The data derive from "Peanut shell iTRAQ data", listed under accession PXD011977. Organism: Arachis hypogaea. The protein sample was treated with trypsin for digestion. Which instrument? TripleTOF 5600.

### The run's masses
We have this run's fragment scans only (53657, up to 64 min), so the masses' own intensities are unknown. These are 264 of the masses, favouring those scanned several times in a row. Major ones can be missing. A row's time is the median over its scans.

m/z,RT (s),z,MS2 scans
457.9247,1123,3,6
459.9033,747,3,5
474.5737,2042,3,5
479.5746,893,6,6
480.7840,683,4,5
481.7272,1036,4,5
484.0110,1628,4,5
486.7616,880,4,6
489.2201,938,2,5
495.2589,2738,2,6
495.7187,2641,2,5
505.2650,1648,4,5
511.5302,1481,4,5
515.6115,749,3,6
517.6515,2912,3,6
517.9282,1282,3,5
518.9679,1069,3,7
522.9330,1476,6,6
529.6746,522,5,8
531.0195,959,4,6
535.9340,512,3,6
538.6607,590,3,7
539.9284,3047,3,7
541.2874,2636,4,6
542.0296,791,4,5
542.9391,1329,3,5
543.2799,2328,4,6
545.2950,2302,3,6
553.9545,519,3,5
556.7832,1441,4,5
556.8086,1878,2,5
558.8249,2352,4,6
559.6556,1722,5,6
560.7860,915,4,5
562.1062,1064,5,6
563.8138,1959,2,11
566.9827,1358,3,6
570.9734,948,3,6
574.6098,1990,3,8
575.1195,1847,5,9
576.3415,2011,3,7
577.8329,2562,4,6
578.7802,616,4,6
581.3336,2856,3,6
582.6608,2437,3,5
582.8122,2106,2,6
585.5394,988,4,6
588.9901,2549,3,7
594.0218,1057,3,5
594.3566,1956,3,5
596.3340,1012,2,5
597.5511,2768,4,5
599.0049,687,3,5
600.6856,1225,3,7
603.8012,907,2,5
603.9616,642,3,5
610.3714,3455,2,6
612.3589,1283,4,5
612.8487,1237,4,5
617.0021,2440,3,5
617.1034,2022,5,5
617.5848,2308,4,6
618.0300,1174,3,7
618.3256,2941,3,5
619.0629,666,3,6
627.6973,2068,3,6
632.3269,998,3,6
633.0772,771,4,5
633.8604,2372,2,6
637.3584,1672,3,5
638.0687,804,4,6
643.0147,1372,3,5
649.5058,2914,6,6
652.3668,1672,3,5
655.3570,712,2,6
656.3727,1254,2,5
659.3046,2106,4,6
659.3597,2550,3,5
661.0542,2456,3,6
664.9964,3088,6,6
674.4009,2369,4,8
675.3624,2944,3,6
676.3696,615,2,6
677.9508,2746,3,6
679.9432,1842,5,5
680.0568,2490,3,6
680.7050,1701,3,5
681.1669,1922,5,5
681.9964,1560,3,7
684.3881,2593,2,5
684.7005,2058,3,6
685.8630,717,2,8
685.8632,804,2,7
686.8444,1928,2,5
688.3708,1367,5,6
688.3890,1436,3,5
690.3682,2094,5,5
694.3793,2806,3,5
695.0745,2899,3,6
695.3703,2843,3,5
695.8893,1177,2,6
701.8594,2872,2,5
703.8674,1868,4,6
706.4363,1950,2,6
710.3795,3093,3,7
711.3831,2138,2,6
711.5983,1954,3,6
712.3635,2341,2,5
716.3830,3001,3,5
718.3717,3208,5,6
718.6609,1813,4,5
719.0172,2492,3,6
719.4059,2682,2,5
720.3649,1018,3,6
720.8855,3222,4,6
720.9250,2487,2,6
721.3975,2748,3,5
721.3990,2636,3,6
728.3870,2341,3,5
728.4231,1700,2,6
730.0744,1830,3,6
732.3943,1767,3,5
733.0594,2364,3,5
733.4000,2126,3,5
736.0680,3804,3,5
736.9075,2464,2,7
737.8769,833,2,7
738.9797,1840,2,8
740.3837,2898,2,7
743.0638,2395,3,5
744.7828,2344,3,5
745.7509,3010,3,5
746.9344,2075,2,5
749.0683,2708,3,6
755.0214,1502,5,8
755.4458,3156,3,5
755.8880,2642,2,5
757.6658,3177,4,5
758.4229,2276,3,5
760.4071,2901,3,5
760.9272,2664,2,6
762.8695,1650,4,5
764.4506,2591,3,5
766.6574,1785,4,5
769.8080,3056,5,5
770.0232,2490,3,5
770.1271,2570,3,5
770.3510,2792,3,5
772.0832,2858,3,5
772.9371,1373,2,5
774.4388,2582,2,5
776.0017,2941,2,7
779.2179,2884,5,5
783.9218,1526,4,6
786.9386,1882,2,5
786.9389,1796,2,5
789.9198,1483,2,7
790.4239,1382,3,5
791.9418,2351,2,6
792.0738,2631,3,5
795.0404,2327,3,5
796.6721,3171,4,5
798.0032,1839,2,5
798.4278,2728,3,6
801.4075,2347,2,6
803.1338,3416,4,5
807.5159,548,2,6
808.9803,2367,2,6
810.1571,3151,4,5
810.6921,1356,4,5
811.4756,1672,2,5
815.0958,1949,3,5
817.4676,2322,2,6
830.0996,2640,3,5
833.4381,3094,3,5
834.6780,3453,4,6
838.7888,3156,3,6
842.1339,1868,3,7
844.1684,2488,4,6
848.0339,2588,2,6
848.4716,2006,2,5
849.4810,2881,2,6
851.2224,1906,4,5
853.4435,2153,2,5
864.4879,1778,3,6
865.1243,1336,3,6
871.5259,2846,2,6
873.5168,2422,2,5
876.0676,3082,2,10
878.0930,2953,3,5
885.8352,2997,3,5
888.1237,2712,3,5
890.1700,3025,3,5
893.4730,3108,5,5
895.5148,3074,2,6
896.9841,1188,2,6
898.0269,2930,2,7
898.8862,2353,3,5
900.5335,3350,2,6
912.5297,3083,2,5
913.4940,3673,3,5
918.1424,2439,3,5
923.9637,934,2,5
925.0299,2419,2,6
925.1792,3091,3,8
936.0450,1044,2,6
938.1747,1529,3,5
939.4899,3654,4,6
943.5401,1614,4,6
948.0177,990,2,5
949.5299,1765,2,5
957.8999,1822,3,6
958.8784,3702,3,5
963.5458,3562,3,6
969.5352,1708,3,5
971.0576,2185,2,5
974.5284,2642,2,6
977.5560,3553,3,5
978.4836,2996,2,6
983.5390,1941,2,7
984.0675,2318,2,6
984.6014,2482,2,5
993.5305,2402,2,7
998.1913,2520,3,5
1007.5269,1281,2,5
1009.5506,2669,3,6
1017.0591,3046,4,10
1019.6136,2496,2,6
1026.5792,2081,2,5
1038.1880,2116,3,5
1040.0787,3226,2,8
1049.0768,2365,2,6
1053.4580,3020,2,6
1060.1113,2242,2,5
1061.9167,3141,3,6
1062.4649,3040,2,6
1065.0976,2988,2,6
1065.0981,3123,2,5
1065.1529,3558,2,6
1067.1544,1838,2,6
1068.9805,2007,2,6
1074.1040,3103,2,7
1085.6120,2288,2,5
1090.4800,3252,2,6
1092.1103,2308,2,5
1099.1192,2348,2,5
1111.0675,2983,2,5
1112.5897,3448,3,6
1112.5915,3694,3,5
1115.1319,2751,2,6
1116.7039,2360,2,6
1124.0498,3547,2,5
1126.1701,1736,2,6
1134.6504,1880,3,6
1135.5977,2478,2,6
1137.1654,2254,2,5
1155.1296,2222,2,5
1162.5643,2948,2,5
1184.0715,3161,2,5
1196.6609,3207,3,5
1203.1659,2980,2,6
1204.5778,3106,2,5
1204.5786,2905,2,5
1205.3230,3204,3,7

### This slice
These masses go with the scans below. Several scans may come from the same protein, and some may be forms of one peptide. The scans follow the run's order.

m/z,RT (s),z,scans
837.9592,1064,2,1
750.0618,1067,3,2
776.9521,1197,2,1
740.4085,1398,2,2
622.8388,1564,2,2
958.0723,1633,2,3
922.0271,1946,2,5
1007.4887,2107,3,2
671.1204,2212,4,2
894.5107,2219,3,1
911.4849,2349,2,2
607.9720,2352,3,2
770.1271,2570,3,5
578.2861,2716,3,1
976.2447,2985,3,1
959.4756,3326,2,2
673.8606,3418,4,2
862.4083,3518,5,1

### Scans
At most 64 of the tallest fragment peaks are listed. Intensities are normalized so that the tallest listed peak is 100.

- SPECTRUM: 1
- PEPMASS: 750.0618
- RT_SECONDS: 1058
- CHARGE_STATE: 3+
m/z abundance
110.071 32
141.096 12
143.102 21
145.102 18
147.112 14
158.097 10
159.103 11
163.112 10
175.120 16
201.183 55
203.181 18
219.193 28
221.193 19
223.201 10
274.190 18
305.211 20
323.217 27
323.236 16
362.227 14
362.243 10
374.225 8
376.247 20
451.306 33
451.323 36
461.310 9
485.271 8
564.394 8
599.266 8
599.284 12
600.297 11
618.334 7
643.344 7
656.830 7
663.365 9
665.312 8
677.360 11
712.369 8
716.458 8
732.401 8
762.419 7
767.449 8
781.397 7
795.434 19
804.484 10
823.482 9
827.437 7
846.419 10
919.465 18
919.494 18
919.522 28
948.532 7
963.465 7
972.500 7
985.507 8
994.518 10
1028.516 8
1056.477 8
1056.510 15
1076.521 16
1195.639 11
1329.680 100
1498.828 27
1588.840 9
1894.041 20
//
Candidate peptides:
* [iTRAQ8plex]-GVTLEDPRTEDLSQEVR (prob. 0.90)
From: UDP-glucose:glycoprotein glucosyltransferase (Ahy_A10g050686, A0A445BA60)
Fragment ions:
1329.68,y11
274.19,y2
919.49,b6
175.12,y1
1076.52,y9
599.28,internal PRTED
362.24,b1
846.42,y7
804.48,b5
461.31,b2
712.37,internal PRTEDL
1028.52,b16-H2O^2
656.83,y11-NH3^2
618.33,y5

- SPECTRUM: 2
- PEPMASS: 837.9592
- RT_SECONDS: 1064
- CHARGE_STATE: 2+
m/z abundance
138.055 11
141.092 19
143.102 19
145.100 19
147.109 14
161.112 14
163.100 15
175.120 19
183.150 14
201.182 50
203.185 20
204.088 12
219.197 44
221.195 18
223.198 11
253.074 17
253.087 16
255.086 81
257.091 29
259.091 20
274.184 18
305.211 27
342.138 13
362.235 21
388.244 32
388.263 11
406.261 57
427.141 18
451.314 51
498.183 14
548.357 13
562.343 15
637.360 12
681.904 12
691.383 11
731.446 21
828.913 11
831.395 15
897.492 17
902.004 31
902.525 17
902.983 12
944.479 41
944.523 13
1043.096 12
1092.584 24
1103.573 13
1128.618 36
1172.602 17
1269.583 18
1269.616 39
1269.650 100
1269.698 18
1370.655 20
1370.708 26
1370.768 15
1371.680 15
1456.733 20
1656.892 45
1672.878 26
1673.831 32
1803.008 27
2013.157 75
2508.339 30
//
Candidate peptides:
* [iTRAQ8plex]-TPLDLANNEEVR (prob. 0.99)
From: Uncharacterized protein (Ahy_Scaffold1g107333, A0A444WVE0)
Fragment ions:
1269.65,y11
406.26,b1
944.48,y8
305.21,tag ion
175.12,y1
274.18,y2
1172.60,y10
831.40,y7

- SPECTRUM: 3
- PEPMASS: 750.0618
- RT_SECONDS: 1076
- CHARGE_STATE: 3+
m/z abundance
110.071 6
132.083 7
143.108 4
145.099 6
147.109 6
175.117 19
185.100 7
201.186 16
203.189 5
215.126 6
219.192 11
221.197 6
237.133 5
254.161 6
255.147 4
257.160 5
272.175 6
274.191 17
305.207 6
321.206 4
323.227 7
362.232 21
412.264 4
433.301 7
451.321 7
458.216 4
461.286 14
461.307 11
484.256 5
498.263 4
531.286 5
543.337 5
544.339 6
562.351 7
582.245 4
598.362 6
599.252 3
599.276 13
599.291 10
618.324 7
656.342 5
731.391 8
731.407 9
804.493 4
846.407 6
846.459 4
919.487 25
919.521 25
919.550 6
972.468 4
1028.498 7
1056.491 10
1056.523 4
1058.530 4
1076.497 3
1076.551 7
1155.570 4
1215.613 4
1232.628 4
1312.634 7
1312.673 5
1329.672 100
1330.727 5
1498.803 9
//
Same precursor as scan 1 and at about the same time. The peaks in common include that scan's b2, b6, y1, y2, y5 and y11.
Candidate peptides:
* [iTRAQ8plex]-GVTLEDPRTEDLSQEVR (prob. 0.99)
From: UDP-glucose:glycoprotein glucosyltransferase (Ahy_A10g050686, A0A445BA60)
Fragment ions:
1329.67,y11
919.49,b6
362.23,b1
175.12,y1
274.19,y2
599.28,internal PRTED
461.31,b2
731.41,y6
433.30,a2
1312.63,y11-NH3
562.35,b3
618.32,y5
254.16,internal PR
544.34,b3-H2O
484.26,internal PRTE
531.29,y4
257.16,y2-NH3
656.34,y11-H2O^2
1058.53,y9-H2O
1232.63,y10
1215.61,y10-NH3

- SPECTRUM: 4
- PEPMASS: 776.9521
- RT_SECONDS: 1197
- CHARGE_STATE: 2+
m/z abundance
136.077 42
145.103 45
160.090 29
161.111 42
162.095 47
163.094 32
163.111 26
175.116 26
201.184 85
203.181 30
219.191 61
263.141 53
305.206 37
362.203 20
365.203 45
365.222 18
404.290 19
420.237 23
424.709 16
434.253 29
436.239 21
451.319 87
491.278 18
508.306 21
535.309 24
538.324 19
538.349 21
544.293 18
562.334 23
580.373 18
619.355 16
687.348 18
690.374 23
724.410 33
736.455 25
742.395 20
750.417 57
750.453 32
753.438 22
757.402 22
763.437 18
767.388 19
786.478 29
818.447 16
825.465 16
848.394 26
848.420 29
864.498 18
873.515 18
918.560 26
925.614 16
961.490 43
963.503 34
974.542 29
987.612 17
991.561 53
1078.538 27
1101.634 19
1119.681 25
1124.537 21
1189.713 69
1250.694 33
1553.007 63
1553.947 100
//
Candidate peptides:
* VYVTVQLPDSK[iTRAQ8plex] (prob. 0.99)
From: Co-chaperone protein p23 (Ahy_A06g027034, A0A445CMF2)
Fragment ions:
451.32,y1
750.42,y4
991.56,y6
263.14,b2
136.08,imm Y
974.54,y6-NH3
562.33,b5
690.37,b6
538.35,y2
362.20,b3

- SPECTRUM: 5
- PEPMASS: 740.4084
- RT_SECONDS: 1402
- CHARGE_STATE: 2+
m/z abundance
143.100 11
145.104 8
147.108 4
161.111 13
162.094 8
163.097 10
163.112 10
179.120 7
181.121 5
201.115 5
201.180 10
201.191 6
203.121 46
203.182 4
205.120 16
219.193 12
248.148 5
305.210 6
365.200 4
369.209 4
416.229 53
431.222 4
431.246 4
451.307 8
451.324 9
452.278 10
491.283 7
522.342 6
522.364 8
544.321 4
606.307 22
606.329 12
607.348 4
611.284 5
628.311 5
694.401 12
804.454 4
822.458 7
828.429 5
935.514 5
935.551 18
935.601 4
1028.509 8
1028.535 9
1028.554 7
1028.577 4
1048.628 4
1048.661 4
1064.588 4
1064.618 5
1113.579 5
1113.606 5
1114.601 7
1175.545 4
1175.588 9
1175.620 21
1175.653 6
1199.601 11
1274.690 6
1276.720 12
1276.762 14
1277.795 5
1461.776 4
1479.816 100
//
Candidate peptides:
* [iTRAQ8plex]-FTVSLPDGPSR (prob. 0.90)
From: Homogentisate 1,2-dioxygenase (Ahy_A03g014671, A0A445DYC4)
Fragment ions:
1479.82,prec
416.23,y4
452.28,b1
1028.54,y10
628.31,y6
828.43,y8
611.28,y6-NH3
1064.59,b7

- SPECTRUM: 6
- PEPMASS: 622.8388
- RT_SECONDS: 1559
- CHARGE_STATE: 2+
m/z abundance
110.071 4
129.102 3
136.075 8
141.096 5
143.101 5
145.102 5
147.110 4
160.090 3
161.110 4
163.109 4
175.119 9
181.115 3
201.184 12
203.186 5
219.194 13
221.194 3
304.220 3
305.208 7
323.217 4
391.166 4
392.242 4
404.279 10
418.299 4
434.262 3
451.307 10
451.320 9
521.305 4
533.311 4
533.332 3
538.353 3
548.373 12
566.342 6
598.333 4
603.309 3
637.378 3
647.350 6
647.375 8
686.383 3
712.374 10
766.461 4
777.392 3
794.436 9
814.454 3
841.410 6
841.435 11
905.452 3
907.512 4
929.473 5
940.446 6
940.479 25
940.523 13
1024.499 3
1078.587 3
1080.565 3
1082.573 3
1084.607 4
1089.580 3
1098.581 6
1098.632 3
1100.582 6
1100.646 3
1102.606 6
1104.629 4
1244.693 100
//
Candidate peptides:
* [iTRAQ8plex]-VENFLYR (prob. 0.99)
From: UDP-glucose:glycoprotein glucosyltransferase (Ahy_A10g050686, A0A445BA60)
Fragment ions:
1244.69,prec
712.37,y5
404.28,b1
175.12,y1
794.44,b4
136.08,imm Y
647.38,b3
841.41,y6
598.33,y4
907.51,b5
533.33,b2

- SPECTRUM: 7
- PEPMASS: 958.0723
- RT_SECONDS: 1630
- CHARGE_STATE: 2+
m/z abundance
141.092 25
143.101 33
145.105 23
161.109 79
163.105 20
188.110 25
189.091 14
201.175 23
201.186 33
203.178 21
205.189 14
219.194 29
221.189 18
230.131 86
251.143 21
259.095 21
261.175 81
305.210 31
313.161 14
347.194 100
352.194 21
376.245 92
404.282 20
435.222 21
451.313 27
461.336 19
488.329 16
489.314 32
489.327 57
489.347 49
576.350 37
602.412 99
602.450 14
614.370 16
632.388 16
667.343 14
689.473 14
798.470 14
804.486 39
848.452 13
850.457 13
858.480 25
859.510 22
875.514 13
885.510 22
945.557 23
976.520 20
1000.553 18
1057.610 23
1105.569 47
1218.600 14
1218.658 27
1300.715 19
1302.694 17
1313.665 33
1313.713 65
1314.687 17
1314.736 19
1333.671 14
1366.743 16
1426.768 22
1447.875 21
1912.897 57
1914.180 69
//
Candidate peptides:
* [iTRAQ8plex]-ALLPEQTPFYK[iTRAQ8plex] (prob. 0.99)
From: Uncharacterized protein (Ahy_A03g017040, A0A445E523)
Fragment ions:
602.41,b3
376.25,b1
489.33,b2
305.21,tag ion
451.31,y1
858.48,y4
1057.61,b7
1426.77,y9
461.34,a2
614.37,y2

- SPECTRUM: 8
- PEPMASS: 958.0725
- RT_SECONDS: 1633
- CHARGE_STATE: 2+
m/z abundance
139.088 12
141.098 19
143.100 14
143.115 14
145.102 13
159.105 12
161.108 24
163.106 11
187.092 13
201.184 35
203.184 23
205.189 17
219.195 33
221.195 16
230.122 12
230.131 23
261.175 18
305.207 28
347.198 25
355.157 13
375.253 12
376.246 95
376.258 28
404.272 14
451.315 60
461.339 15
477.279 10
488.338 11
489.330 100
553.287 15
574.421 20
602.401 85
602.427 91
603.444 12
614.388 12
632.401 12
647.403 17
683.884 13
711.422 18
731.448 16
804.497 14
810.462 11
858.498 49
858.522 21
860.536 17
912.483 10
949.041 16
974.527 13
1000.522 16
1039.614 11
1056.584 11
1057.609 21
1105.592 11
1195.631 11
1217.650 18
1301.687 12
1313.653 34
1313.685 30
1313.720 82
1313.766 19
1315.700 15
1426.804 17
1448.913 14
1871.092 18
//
Same precursor as scan 7 and at about the same time. Recurring here: scan 7's b1, b2, b7, y1 and y4.
Candidate peptides:
* [iTRAQ8plex]-ALLPEQTPFYK[iTRAQ8plex] (prob. 0.99)
From: Uncharacterized protein (Ahy_A03g017040, A0A445E523)
Fragment ions:
489.33,b2
376.25,b1
602.43,b3
1313.72,y8
451.32,y1
858.50,y4
1057.61,b7
574.42,a3
1426.80,y9
949.04,prec-H2O^2
461.34,a2
355.16,internal PEQ
614.39,y2
1039.61,b7-H2O

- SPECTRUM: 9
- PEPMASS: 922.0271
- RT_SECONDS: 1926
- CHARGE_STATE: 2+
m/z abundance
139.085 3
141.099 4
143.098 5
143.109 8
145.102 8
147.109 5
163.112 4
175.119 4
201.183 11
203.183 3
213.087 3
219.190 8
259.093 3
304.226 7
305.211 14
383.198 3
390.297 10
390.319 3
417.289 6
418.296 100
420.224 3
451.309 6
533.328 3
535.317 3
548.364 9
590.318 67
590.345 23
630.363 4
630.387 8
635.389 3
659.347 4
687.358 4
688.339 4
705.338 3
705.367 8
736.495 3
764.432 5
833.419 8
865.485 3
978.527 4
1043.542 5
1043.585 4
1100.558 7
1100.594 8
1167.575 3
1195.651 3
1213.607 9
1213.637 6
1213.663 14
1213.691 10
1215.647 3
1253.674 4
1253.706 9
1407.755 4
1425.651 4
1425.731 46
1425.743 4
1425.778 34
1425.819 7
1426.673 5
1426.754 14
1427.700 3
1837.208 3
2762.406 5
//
Candidate peptides: unidentified

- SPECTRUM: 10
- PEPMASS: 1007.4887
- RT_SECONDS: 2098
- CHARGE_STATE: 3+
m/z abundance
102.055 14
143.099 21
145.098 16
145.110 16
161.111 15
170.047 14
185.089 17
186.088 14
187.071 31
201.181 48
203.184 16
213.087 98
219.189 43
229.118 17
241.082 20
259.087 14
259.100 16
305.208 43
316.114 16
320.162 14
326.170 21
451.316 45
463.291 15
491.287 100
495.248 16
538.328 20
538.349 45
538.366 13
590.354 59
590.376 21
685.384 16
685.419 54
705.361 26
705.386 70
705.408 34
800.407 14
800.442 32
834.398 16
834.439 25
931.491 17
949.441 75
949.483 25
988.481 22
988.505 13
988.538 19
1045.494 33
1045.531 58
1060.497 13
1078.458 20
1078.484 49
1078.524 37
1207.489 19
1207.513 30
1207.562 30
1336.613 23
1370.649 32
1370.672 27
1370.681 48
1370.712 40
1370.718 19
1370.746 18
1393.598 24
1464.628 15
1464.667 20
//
Candidate peptides:
* [iTRAQ8plex]-WVDEDEEEGAGEPDLGGMDFSK[iTRAQ8plex] (prob. 0.99)
From: Co-chaperone protein p23 (Ahy_A06g027034, A0A445CMF2)
Fragment ions:
491.29,b1
213.09,internal PD
949.44,b5
705.39,b3
590.35,b2
1045.53,y7
685.42,y3
1078.48,b6
1370.68,y10
451.32,y1
538.35,y2
800.44,y4
187.07,internal EG
1207.56,b7
1207.51,y20-NH3^2
834.44,b4
1393.60,b9
326.17,internal PDL
229.12,internal DL
931.49,y5
834.40,y14-NH3^2
316.11,internal EEG
463.29,a1
1464.63,b10
186.09,internal GAG
102.06,imm E
988.51,y6
1060.50,b6-H2O

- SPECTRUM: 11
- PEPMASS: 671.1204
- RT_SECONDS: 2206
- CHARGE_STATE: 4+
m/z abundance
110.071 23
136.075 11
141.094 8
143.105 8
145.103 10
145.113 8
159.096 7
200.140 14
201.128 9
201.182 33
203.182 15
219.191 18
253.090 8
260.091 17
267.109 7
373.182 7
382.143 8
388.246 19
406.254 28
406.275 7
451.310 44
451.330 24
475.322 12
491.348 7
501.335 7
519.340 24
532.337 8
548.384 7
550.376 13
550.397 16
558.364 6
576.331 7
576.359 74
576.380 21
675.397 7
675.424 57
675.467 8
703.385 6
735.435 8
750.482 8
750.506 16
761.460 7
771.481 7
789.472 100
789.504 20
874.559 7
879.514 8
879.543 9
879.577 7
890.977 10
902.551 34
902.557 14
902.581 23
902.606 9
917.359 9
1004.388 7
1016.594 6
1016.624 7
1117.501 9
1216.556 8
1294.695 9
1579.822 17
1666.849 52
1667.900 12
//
Candidate peptides:
* [iTRAQ8plex]-TLGVNLISGDLYDHESLVK[iTRAQ8plex] (prob. 0.99)
From: a variant or close relative of NmrA-like domain-containing protein (Ahy_Scaffold1g106741, A0A444WRT8)
Fragment ions:
789.47,b5
576.36,b3
675.42,b4
1666.85,y12
451.31,y1
406.25,b1
519.34,b2
110.07,imm H
1579.82,y11
750.51,y4
902.56,b6
550.38,y2
136.08,imm Y
1294.70,y8
879.54,y5
253.09,internal DH
874.56,a6
501.34,b2-H2O
491.35,a2
771.48,b5-H2O
1016.59,y6
558.36,b3-H2O

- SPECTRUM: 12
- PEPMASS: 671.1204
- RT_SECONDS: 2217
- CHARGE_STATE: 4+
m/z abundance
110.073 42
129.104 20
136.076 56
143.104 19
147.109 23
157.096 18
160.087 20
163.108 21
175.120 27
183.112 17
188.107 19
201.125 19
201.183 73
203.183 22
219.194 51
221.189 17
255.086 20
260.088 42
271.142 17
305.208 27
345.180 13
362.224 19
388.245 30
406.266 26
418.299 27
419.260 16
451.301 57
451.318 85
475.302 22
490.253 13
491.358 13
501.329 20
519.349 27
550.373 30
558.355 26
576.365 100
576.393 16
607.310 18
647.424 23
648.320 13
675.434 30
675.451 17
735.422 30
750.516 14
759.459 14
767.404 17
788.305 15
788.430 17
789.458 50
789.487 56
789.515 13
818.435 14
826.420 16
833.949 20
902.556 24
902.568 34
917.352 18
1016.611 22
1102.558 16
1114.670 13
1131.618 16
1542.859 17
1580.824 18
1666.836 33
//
Same precursor as scan 11 and at about the same time. The peaks in common include scan 11's b3, b4, b5, b6, y1, y4, y6 and y12.
Candidate peptides:
* [iTRAQ8plex]-TLGVNLISGDLYDHESLVK[iTRAQ8plex] (prob. 0.99)
From: a variant or close relative of NmrA-like domain-containing protein (Ahy_Scaffold1g106741, A0A444WRT8)
Fragment ions:
576.37,b3
451.32,y1
136.08,imm Y
789.49,b5
110.07,imm H
260.09,internal SGD
1666.84,y12
675.43,b4
519.35,b2
406.27,b1
558.36,b3-H2O
902.56,b6
1016.61,y6
501.33,b2-H2O
833.95,y12^2
271.14,internal GVN
1131.62,y7
750.52,y4
491.36,a2

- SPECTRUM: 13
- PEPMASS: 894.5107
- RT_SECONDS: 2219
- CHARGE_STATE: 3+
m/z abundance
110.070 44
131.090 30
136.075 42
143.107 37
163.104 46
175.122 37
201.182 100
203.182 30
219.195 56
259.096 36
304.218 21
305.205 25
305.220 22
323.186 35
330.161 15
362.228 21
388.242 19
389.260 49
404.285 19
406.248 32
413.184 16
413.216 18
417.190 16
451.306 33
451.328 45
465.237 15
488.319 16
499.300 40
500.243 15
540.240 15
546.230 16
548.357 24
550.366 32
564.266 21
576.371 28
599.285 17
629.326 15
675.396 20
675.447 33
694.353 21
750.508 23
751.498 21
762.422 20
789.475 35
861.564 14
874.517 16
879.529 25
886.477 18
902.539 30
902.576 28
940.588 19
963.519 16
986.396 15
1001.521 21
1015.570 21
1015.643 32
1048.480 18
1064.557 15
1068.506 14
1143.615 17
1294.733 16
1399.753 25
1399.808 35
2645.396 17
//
The same neutral mass as scan 11, at another charge and at about the same time. Recurring here: that scan's b3, b5, b6, y4 and y5.
Candidate peptides:
* [iTRAQ8plex]-TLGVNLISGDLYDHESLVK[iTRAQ8plex] (prob. 0.90)
From: a variant or close relative of NmrA-like domain-containing protein (Ahy_Scaffold1g106741, A0A444WRT8)
Fragment ions:
451.33,y1
110.07,imm H
136.08,imm Y
789.48,b5
675.45,b4
1015.64,b7
902.58,b6
576.37,b3
879.53,y5
750.51,y4
1001.52,b16-NH3^2

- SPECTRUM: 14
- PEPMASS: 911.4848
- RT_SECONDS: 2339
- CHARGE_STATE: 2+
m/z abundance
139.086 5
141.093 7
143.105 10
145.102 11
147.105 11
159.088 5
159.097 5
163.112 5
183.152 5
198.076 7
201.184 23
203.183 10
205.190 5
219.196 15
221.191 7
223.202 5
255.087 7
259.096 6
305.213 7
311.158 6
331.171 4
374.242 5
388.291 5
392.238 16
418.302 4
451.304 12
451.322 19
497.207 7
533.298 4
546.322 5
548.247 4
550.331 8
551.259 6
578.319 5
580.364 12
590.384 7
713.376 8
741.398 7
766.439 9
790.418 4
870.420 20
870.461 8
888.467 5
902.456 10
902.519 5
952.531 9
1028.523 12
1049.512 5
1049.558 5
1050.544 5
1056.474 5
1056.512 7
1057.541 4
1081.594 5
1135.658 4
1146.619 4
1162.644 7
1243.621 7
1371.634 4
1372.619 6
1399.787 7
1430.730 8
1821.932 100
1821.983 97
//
Candidate peptides:
* [iTRAQ8plex]-SWYEWWEK[iTRAQ8plex] (prob. 0.99)
From: Valine--tRNA ligase, mitochondrial (Ahy_A10g047195, A0A445B1V1)
Fragment ions:
870.42,b4
451.32,y1
392.24,b1
580.36,y2
1028.52,a5
902.46,prec-H2O^2
952.53,y4
766.44,y3
550.33,a2
1430.73,y7
1056.51,b5
741.40,b3
305.21,tag ion
578.32,b2
1371.63,b7

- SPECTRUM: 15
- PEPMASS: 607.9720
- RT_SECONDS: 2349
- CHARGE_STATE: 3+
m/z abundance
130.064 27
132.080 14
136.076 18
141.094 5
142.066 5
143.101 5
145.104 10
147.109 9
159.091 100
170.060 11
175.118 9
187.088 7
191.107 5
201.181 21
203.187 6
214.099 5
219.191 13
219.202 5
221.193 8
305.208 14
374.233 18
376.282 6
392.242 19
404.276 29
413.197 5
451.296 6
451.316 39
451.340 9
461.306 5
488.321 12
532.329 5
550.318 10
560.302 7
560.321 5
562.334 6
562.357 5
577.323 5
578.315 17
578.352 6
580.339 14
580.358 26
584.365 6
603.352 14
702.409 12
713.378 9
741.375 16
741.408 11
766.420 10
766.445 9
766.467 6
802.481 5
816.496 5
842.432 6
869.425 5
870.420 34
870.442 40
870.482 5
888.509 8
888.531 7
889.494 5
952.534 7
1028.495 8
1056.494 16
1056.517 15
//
The same neutral mass as scan 14, at another charge and at about the same time. Shared peaks include scan 14's b1, b2, b4, b5, y1, y2, y3 and y4.
Candidate peptides:
* [iTRAQ8plex]-SWYEWWEK[iTRAQ8plex] (prob. 0.99)
From: Valine--tRNA ligase, mitochondrial (Ahy_A10g047195, A0A445B1V1)
Fragment ions:
159.09,imm W
451.32,y1
870.42,b4
580.36,y2
392.24,b1
136.08,imm Y
578.32,b2
741.38,b3
1056.52,b5
550.32,a2
713.38,a3
766.45,y3
952.53,y4
842.43,a4
560.32,b2-H2O
562.36,y2-H2O

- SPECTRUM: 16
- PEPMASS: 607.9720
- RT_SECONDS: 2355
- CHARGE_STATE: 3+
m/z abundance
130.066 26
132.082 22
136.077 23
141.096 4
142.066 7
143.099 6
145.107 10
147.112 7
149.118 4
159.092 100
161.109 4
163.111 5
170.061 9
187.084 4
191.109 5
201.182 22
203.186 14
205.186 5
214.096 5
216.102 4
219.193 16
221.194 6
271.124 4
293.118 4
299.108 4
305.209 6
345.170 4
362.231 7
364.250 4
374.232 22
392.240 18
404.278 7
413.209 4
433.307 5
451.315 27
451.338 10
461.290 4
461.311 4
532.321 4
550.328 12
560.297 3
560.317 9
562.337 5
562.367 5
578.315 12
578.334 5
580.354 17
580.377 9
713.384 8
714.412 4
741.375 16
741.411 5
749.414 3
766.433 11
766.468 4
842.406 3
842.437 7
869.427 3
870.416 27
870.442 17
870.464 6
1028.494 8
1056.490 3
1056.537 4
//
Same precursor as scan 15 and at about the same time. The peaks in common include scan 15's b1, b2, b3, b4, y1, y2 and y3.
Candidate peptides:
* [iTRAQ8plex]-SWYEWWEK[iTRAQ8plex] (prob. 0.99)
From: Valine--tRNA ligase, mitochondrial (Ahy_A10g047195, A0A445B1V1)
Fragment ions:
159.09,imm W
870.42,b4
451.32,y1
136.08,imm Y
392.24,b1
580.35,y2
741.38,b3
550.33,a2
578.32,b2
766.43,y3
560.32,b2-H2O
713.38,a3
305.21,tag ion
562.34,y2-H2O
364.25,a1
1056.49,b5
749.41,y3-NH3

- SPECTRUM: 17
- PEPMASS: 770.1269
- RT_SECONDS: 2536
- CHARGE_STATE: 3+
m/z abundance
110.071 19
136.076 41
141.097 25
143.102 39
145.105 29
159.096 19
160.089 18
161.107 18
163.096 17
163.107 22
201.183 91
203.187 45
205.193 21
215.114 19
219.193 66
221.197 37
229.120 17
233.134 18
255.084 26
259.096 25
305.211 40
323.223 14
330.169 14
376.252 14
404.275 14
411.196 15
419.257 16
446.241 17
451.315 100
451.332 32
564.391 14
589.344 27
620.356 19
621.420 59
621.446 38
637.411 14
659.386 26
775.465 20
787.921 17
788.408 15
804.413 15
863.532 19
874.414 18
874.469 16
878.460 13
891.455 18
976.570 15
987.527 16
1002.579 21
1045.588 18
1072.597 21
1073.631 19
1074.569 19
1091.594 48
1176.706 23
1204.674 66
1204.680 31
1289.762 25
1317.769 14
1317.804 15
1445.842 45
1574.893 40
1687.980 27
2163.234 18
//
Candidate peptides:
* [iTRAQ8plex]-TVDRDLSLIQELGLK[iTRAQ8plex] (prob. 0.99)
From: persulfide dioxygenase (Ahy_A07g037014, A0A445CHM7)
Fragment ions:
451.32,y1
621.42,y3
1091.59,b7
1445.84,b10
305.21,tag ion
1574.89,b11
1204.68,b8
1687.98,b12
659.39,b9^2
1289.76,a9
620.36,b3
1074.57,b7-NH3
446.24,b5^2
987.53,b6-NH3
874.47,b5-NH3
564.39,y2
1317.77,b9

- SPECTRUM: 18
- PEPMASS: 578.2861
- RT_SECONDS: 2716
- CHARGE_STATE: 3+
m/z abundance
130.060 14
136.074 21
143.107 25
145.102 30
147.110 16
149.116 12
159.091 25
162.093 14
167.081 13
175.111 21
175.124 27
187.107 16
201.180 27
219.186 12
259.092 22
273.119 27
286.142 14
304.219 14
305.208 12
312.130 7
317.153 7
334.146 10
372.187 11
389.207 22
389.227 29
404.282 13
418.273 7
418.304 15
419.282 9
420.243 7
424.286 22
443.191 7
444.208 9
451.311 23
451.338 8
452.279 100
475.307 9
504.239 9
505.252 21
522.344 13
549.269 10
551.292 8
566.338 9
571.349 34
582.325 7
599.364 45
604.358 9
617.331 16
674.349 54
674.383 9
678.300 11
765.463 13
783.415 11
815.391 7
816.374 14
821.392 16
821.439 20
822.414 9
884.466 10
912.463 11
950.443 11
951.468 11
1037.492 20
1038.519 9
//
Candidate peptides:
* [iTRAQ8plex]-FFPSEFGLDVDR (prob. 0.99)
From: NmrA-like domain-containing protein (Ahy_Scaffold1g106741, A0A444WRT8)
Fragment ions:
452.28,b1
674.35,y6
571.35,a2
273.12,y2-NH3
424.29,a1
1037.49,y9
617.33,y5
305.21,tag ion
372.19,y3-NH3
912.46,b5
950.44,y8
504.24,y4

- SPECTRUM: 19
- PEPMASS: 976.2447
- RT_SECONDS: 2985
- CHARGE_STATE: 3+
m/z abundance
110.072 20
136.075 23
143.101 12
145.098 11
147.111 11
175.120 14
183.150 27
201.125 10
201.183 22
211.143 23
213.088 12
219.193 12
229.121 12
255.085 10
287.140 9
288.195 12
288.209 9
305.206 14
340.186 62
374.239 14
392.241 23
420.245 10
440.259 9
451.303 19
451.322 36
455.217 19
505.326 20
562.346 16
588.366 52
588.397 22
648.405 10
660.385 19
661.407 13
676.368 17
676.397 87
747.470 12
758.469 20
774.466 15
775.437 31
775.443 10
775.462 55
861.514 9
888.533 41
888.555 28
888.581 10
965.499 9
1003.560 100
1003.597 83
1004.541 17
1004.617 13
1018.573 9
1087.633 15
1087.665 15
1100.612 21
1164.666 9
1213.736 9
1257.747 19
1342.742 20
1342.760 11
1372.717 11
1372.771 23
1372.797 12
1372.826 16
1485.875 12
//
Candidate peptides:
* [iTRAQ8plex]-SLGNVIDPIEVIN[Deamidated]GISLEGLHK[iTRAQ8plex] (prob. 0.85)
* [iTRAQ8plex]-SLGNVIDPIEVINGISLEGLHK[iTRAQ8plex] isolated at M+1 (prob. 0.05)
The extra dalton could be deamidation or an isotope peak.
From: Valine--tRNA ligase, mitochondrial (Ahy_A10g047195, A0A445B1V1)
Fragment ions under the best match:
1003.56,b7
676.40,b4
340.19,internal PIE
775.46,b5
588.37,y2
451.32,y1
888.56,b6
183.15,internal PI-CO
392.24,b1
211.14,internal PI
1372.77,y10
1100.61,b8
505.33,b2
758.47,y4
110.07,imm H
1257.75,y9
562.35,b3
1087.63,y7
1485.88,y11
213.09,internal DP
1342.76,b10
201.13,internal IS

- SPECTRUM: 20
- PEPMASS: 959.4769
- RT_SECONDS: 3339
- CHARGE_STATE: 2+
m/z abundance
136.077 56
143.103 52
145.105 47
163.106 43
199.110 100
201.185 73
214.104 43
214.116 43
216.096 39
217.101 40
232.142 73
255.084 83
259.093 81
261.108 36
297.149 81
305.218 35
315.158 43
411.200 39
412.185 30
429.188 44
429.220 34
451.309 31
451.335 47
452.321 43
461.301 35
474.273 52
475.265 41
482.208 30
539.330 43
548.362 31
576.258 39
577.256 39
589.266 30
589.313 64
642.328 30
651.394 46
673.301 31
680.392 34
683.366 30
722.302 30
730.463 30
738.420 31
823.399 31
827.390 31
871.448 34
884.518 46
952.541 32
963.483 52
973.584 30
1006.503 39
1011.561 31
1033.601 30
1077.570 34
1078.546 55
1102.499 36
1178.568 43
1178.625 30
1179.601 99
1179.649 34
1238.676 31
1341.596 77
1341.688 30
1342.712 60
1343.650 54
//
Candidate peptides: no peptide assigned

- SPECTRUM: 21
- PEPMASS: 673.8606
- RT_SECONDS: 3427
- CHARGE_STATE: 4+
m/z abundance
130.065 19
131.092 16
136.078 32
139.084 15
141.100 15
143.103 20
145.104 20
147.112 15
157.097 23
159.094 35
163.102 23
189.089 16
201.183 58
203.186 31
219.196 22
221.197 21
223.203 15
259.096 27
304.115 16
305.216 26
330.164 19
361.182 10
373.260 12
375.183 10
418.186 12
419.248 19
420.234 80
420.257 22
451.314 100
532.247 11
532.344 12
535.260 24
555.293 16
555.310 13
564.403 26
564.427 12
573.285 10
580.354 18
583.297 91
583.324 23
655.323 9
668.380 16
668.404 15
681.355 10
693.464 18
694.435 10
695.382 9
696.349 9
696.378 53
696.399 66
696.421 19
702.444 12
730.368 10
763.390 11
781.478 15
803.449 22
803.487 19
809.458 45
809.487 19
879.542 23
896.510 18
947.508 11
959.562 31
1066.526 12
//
Candidate peptides:
* [iTRAQ8plex]-DYLLSSTVSDTLDVWELK[iTRAQ8plex] (prob. 0.90)
From: UDP-glucose:glycoprotein glucosyltransferase (Ahy_A10g050686, A0A445BA60)
Fragment ions:
451.31,y1
583.30,b2
420.23,b1
696.38,b3
809.46,b4
159.09,imm W
136.08,imm Y
564.40,y2
879.54,y4
330.16,internal DTL
896.51,b5
668.38,a3
555.31,a2
375.18,internal SSTV

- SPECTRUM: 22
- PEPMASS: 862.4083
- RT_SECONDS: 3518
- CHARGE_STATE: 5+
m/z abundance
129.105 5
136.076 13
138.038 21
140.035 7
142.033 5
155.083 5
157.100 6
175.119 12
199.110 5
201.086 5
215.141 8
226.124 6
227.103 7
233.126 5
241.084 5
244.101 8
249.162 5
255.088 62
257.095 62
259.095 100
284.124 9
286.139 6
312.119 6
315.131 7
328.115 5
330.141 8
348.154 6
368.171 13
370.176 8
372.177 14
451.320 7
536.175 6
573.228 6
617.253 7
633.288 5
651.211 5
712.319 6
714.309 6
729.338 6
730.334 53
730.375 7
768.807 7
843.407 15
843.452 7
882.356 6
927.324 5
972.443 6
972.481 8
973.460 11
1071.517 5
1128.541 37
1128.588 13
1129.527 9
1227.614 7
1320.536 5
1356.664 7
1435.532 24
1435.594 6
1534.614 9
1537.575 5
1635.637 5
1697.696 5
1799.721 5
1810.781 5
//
Candidate peptides: no peptide assigned

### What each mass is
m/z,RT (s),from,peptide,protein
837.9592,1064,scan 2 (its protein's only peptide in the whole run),[iTRAQ8plex]-TPLDLANNEEVR,Uncharacterized protein (A0A444WVE0) (rests on one peptide)
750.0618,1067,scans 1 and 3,[iTRAQ8plex]-GVTLEDPRTEDLSQEVR,UDP-glucose:glycoprotein glucosyltransferase (A0A445BA60)
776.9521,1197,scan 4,VYVTVQLPDSK[iTRAQ8plex],Co-chaperone protein p23 (A0A445CMF2)
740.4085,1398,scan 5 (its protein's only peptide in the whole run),[iTRAQ8plex]-FTVSLPDGPSR,"Homogentisate 1,2-dioxygenase (A0A445DYC4) (rests on one peptide)"
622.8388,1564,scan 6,[iTRAQ8plex]-VENFLYR,UDP-glucose:glycoprotein glucosyltransferase (A0A445BA60)
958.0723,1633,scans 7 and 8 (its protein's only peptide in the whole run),[iTRAQ8plex]-ALLPEQTPFYK[iTRAQ8plex],Uncharacterized protein (A0A445E523) (rests on one peptide)
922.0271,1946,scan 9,unknown,-
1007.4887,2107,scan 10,[iTRAQ8plex]-WVDEDEEEGAGEPDLGGMDFSK[iTRAQ8plex],Co-chaperone protein p23 (A0A445CMF2)
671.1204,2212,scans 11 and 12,[iTRAQ8plex]-TLGVNLISGDLYDHESLVK[iTRAQ8plex],a variant or close relative of NmrA-like domain-containing protein (A0A444WRT8)
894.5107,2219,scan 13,[iTRAQ8plex]-TLGVNLISGDLYDHESLVK[iTRAQ8plex],a variant or close relative of NmrA-like domain-containing protein (A0A444WRT8)
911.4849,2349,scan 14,[iTRAQ8plex]-SWYEWWEK[iTRAQ8plex],"Valine--tRNA ligase, mitochondrial (A0A445B1V1)"
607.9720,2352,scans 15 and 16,[iTRAQ8plex]-SWYEWWEK[iTRAQ8plex],"Valine--tRNA ligase, mitochondrial (A0A445B1V1)"
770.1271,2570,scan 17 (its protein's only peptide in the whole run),[iTRAQ8plex]-TVDRDLSLIQELGLK[iTRAQ8plex],persulfide dioxygenase (A0A445CHM7) (rests on one peptide)
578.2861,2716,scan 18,[iTRAQ8plex]-FFPSEFGLDVDR,NmrA-like domain-containing protein (A0A444WRT8)
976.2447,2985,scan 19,[iTRAQ8plex]-SLGNVIDPIEVIN[Deamidated]GISLEGLHK[iTRAQ8plex],"Valine--tRNA ligase, mitochondrial (A0A445B1V1)"
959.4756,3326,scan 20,unknown,-
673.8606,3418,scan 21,[iTRAQ8plex]-DYLLSSTVSDTLDVWELK[iTRAQ8plex],UDP-glucose:glycoprotein glucosyltransferase (A0A445BA60)
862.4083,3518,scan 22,unknown,-

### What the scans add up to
- Scans 1, 3, 6 and 21: 3 peptides of UDP-glucose:glycoprotein glucosyltransferase (Ahy_A10g050686, A0A445BA60). These scans cover residues 306-322, 345-362 and 931-937 of its 1638 residues.
- Scans 4 and 10: 2 peptides of Co-chaperone protein p23 (Ahy_A06g027034, A0A445CMF2). These scans cover residues 16-26 and 108-129 of its 207 residues.
- Scans 11, 12, 13 and 18: 2 peptides of NmrA-like domain-containing protein (Ahy_Scaffold1g106741, A0A444WRT8) or of its close relatives.
- Scans 14, 15, 16 and 19: 2 peptides of Valine--tRNA ligase, mitochondrial (Ahy_A10g047195, A0A445B1V1). These scans cover residues 101-108 and 652-673 of its 1047 residues.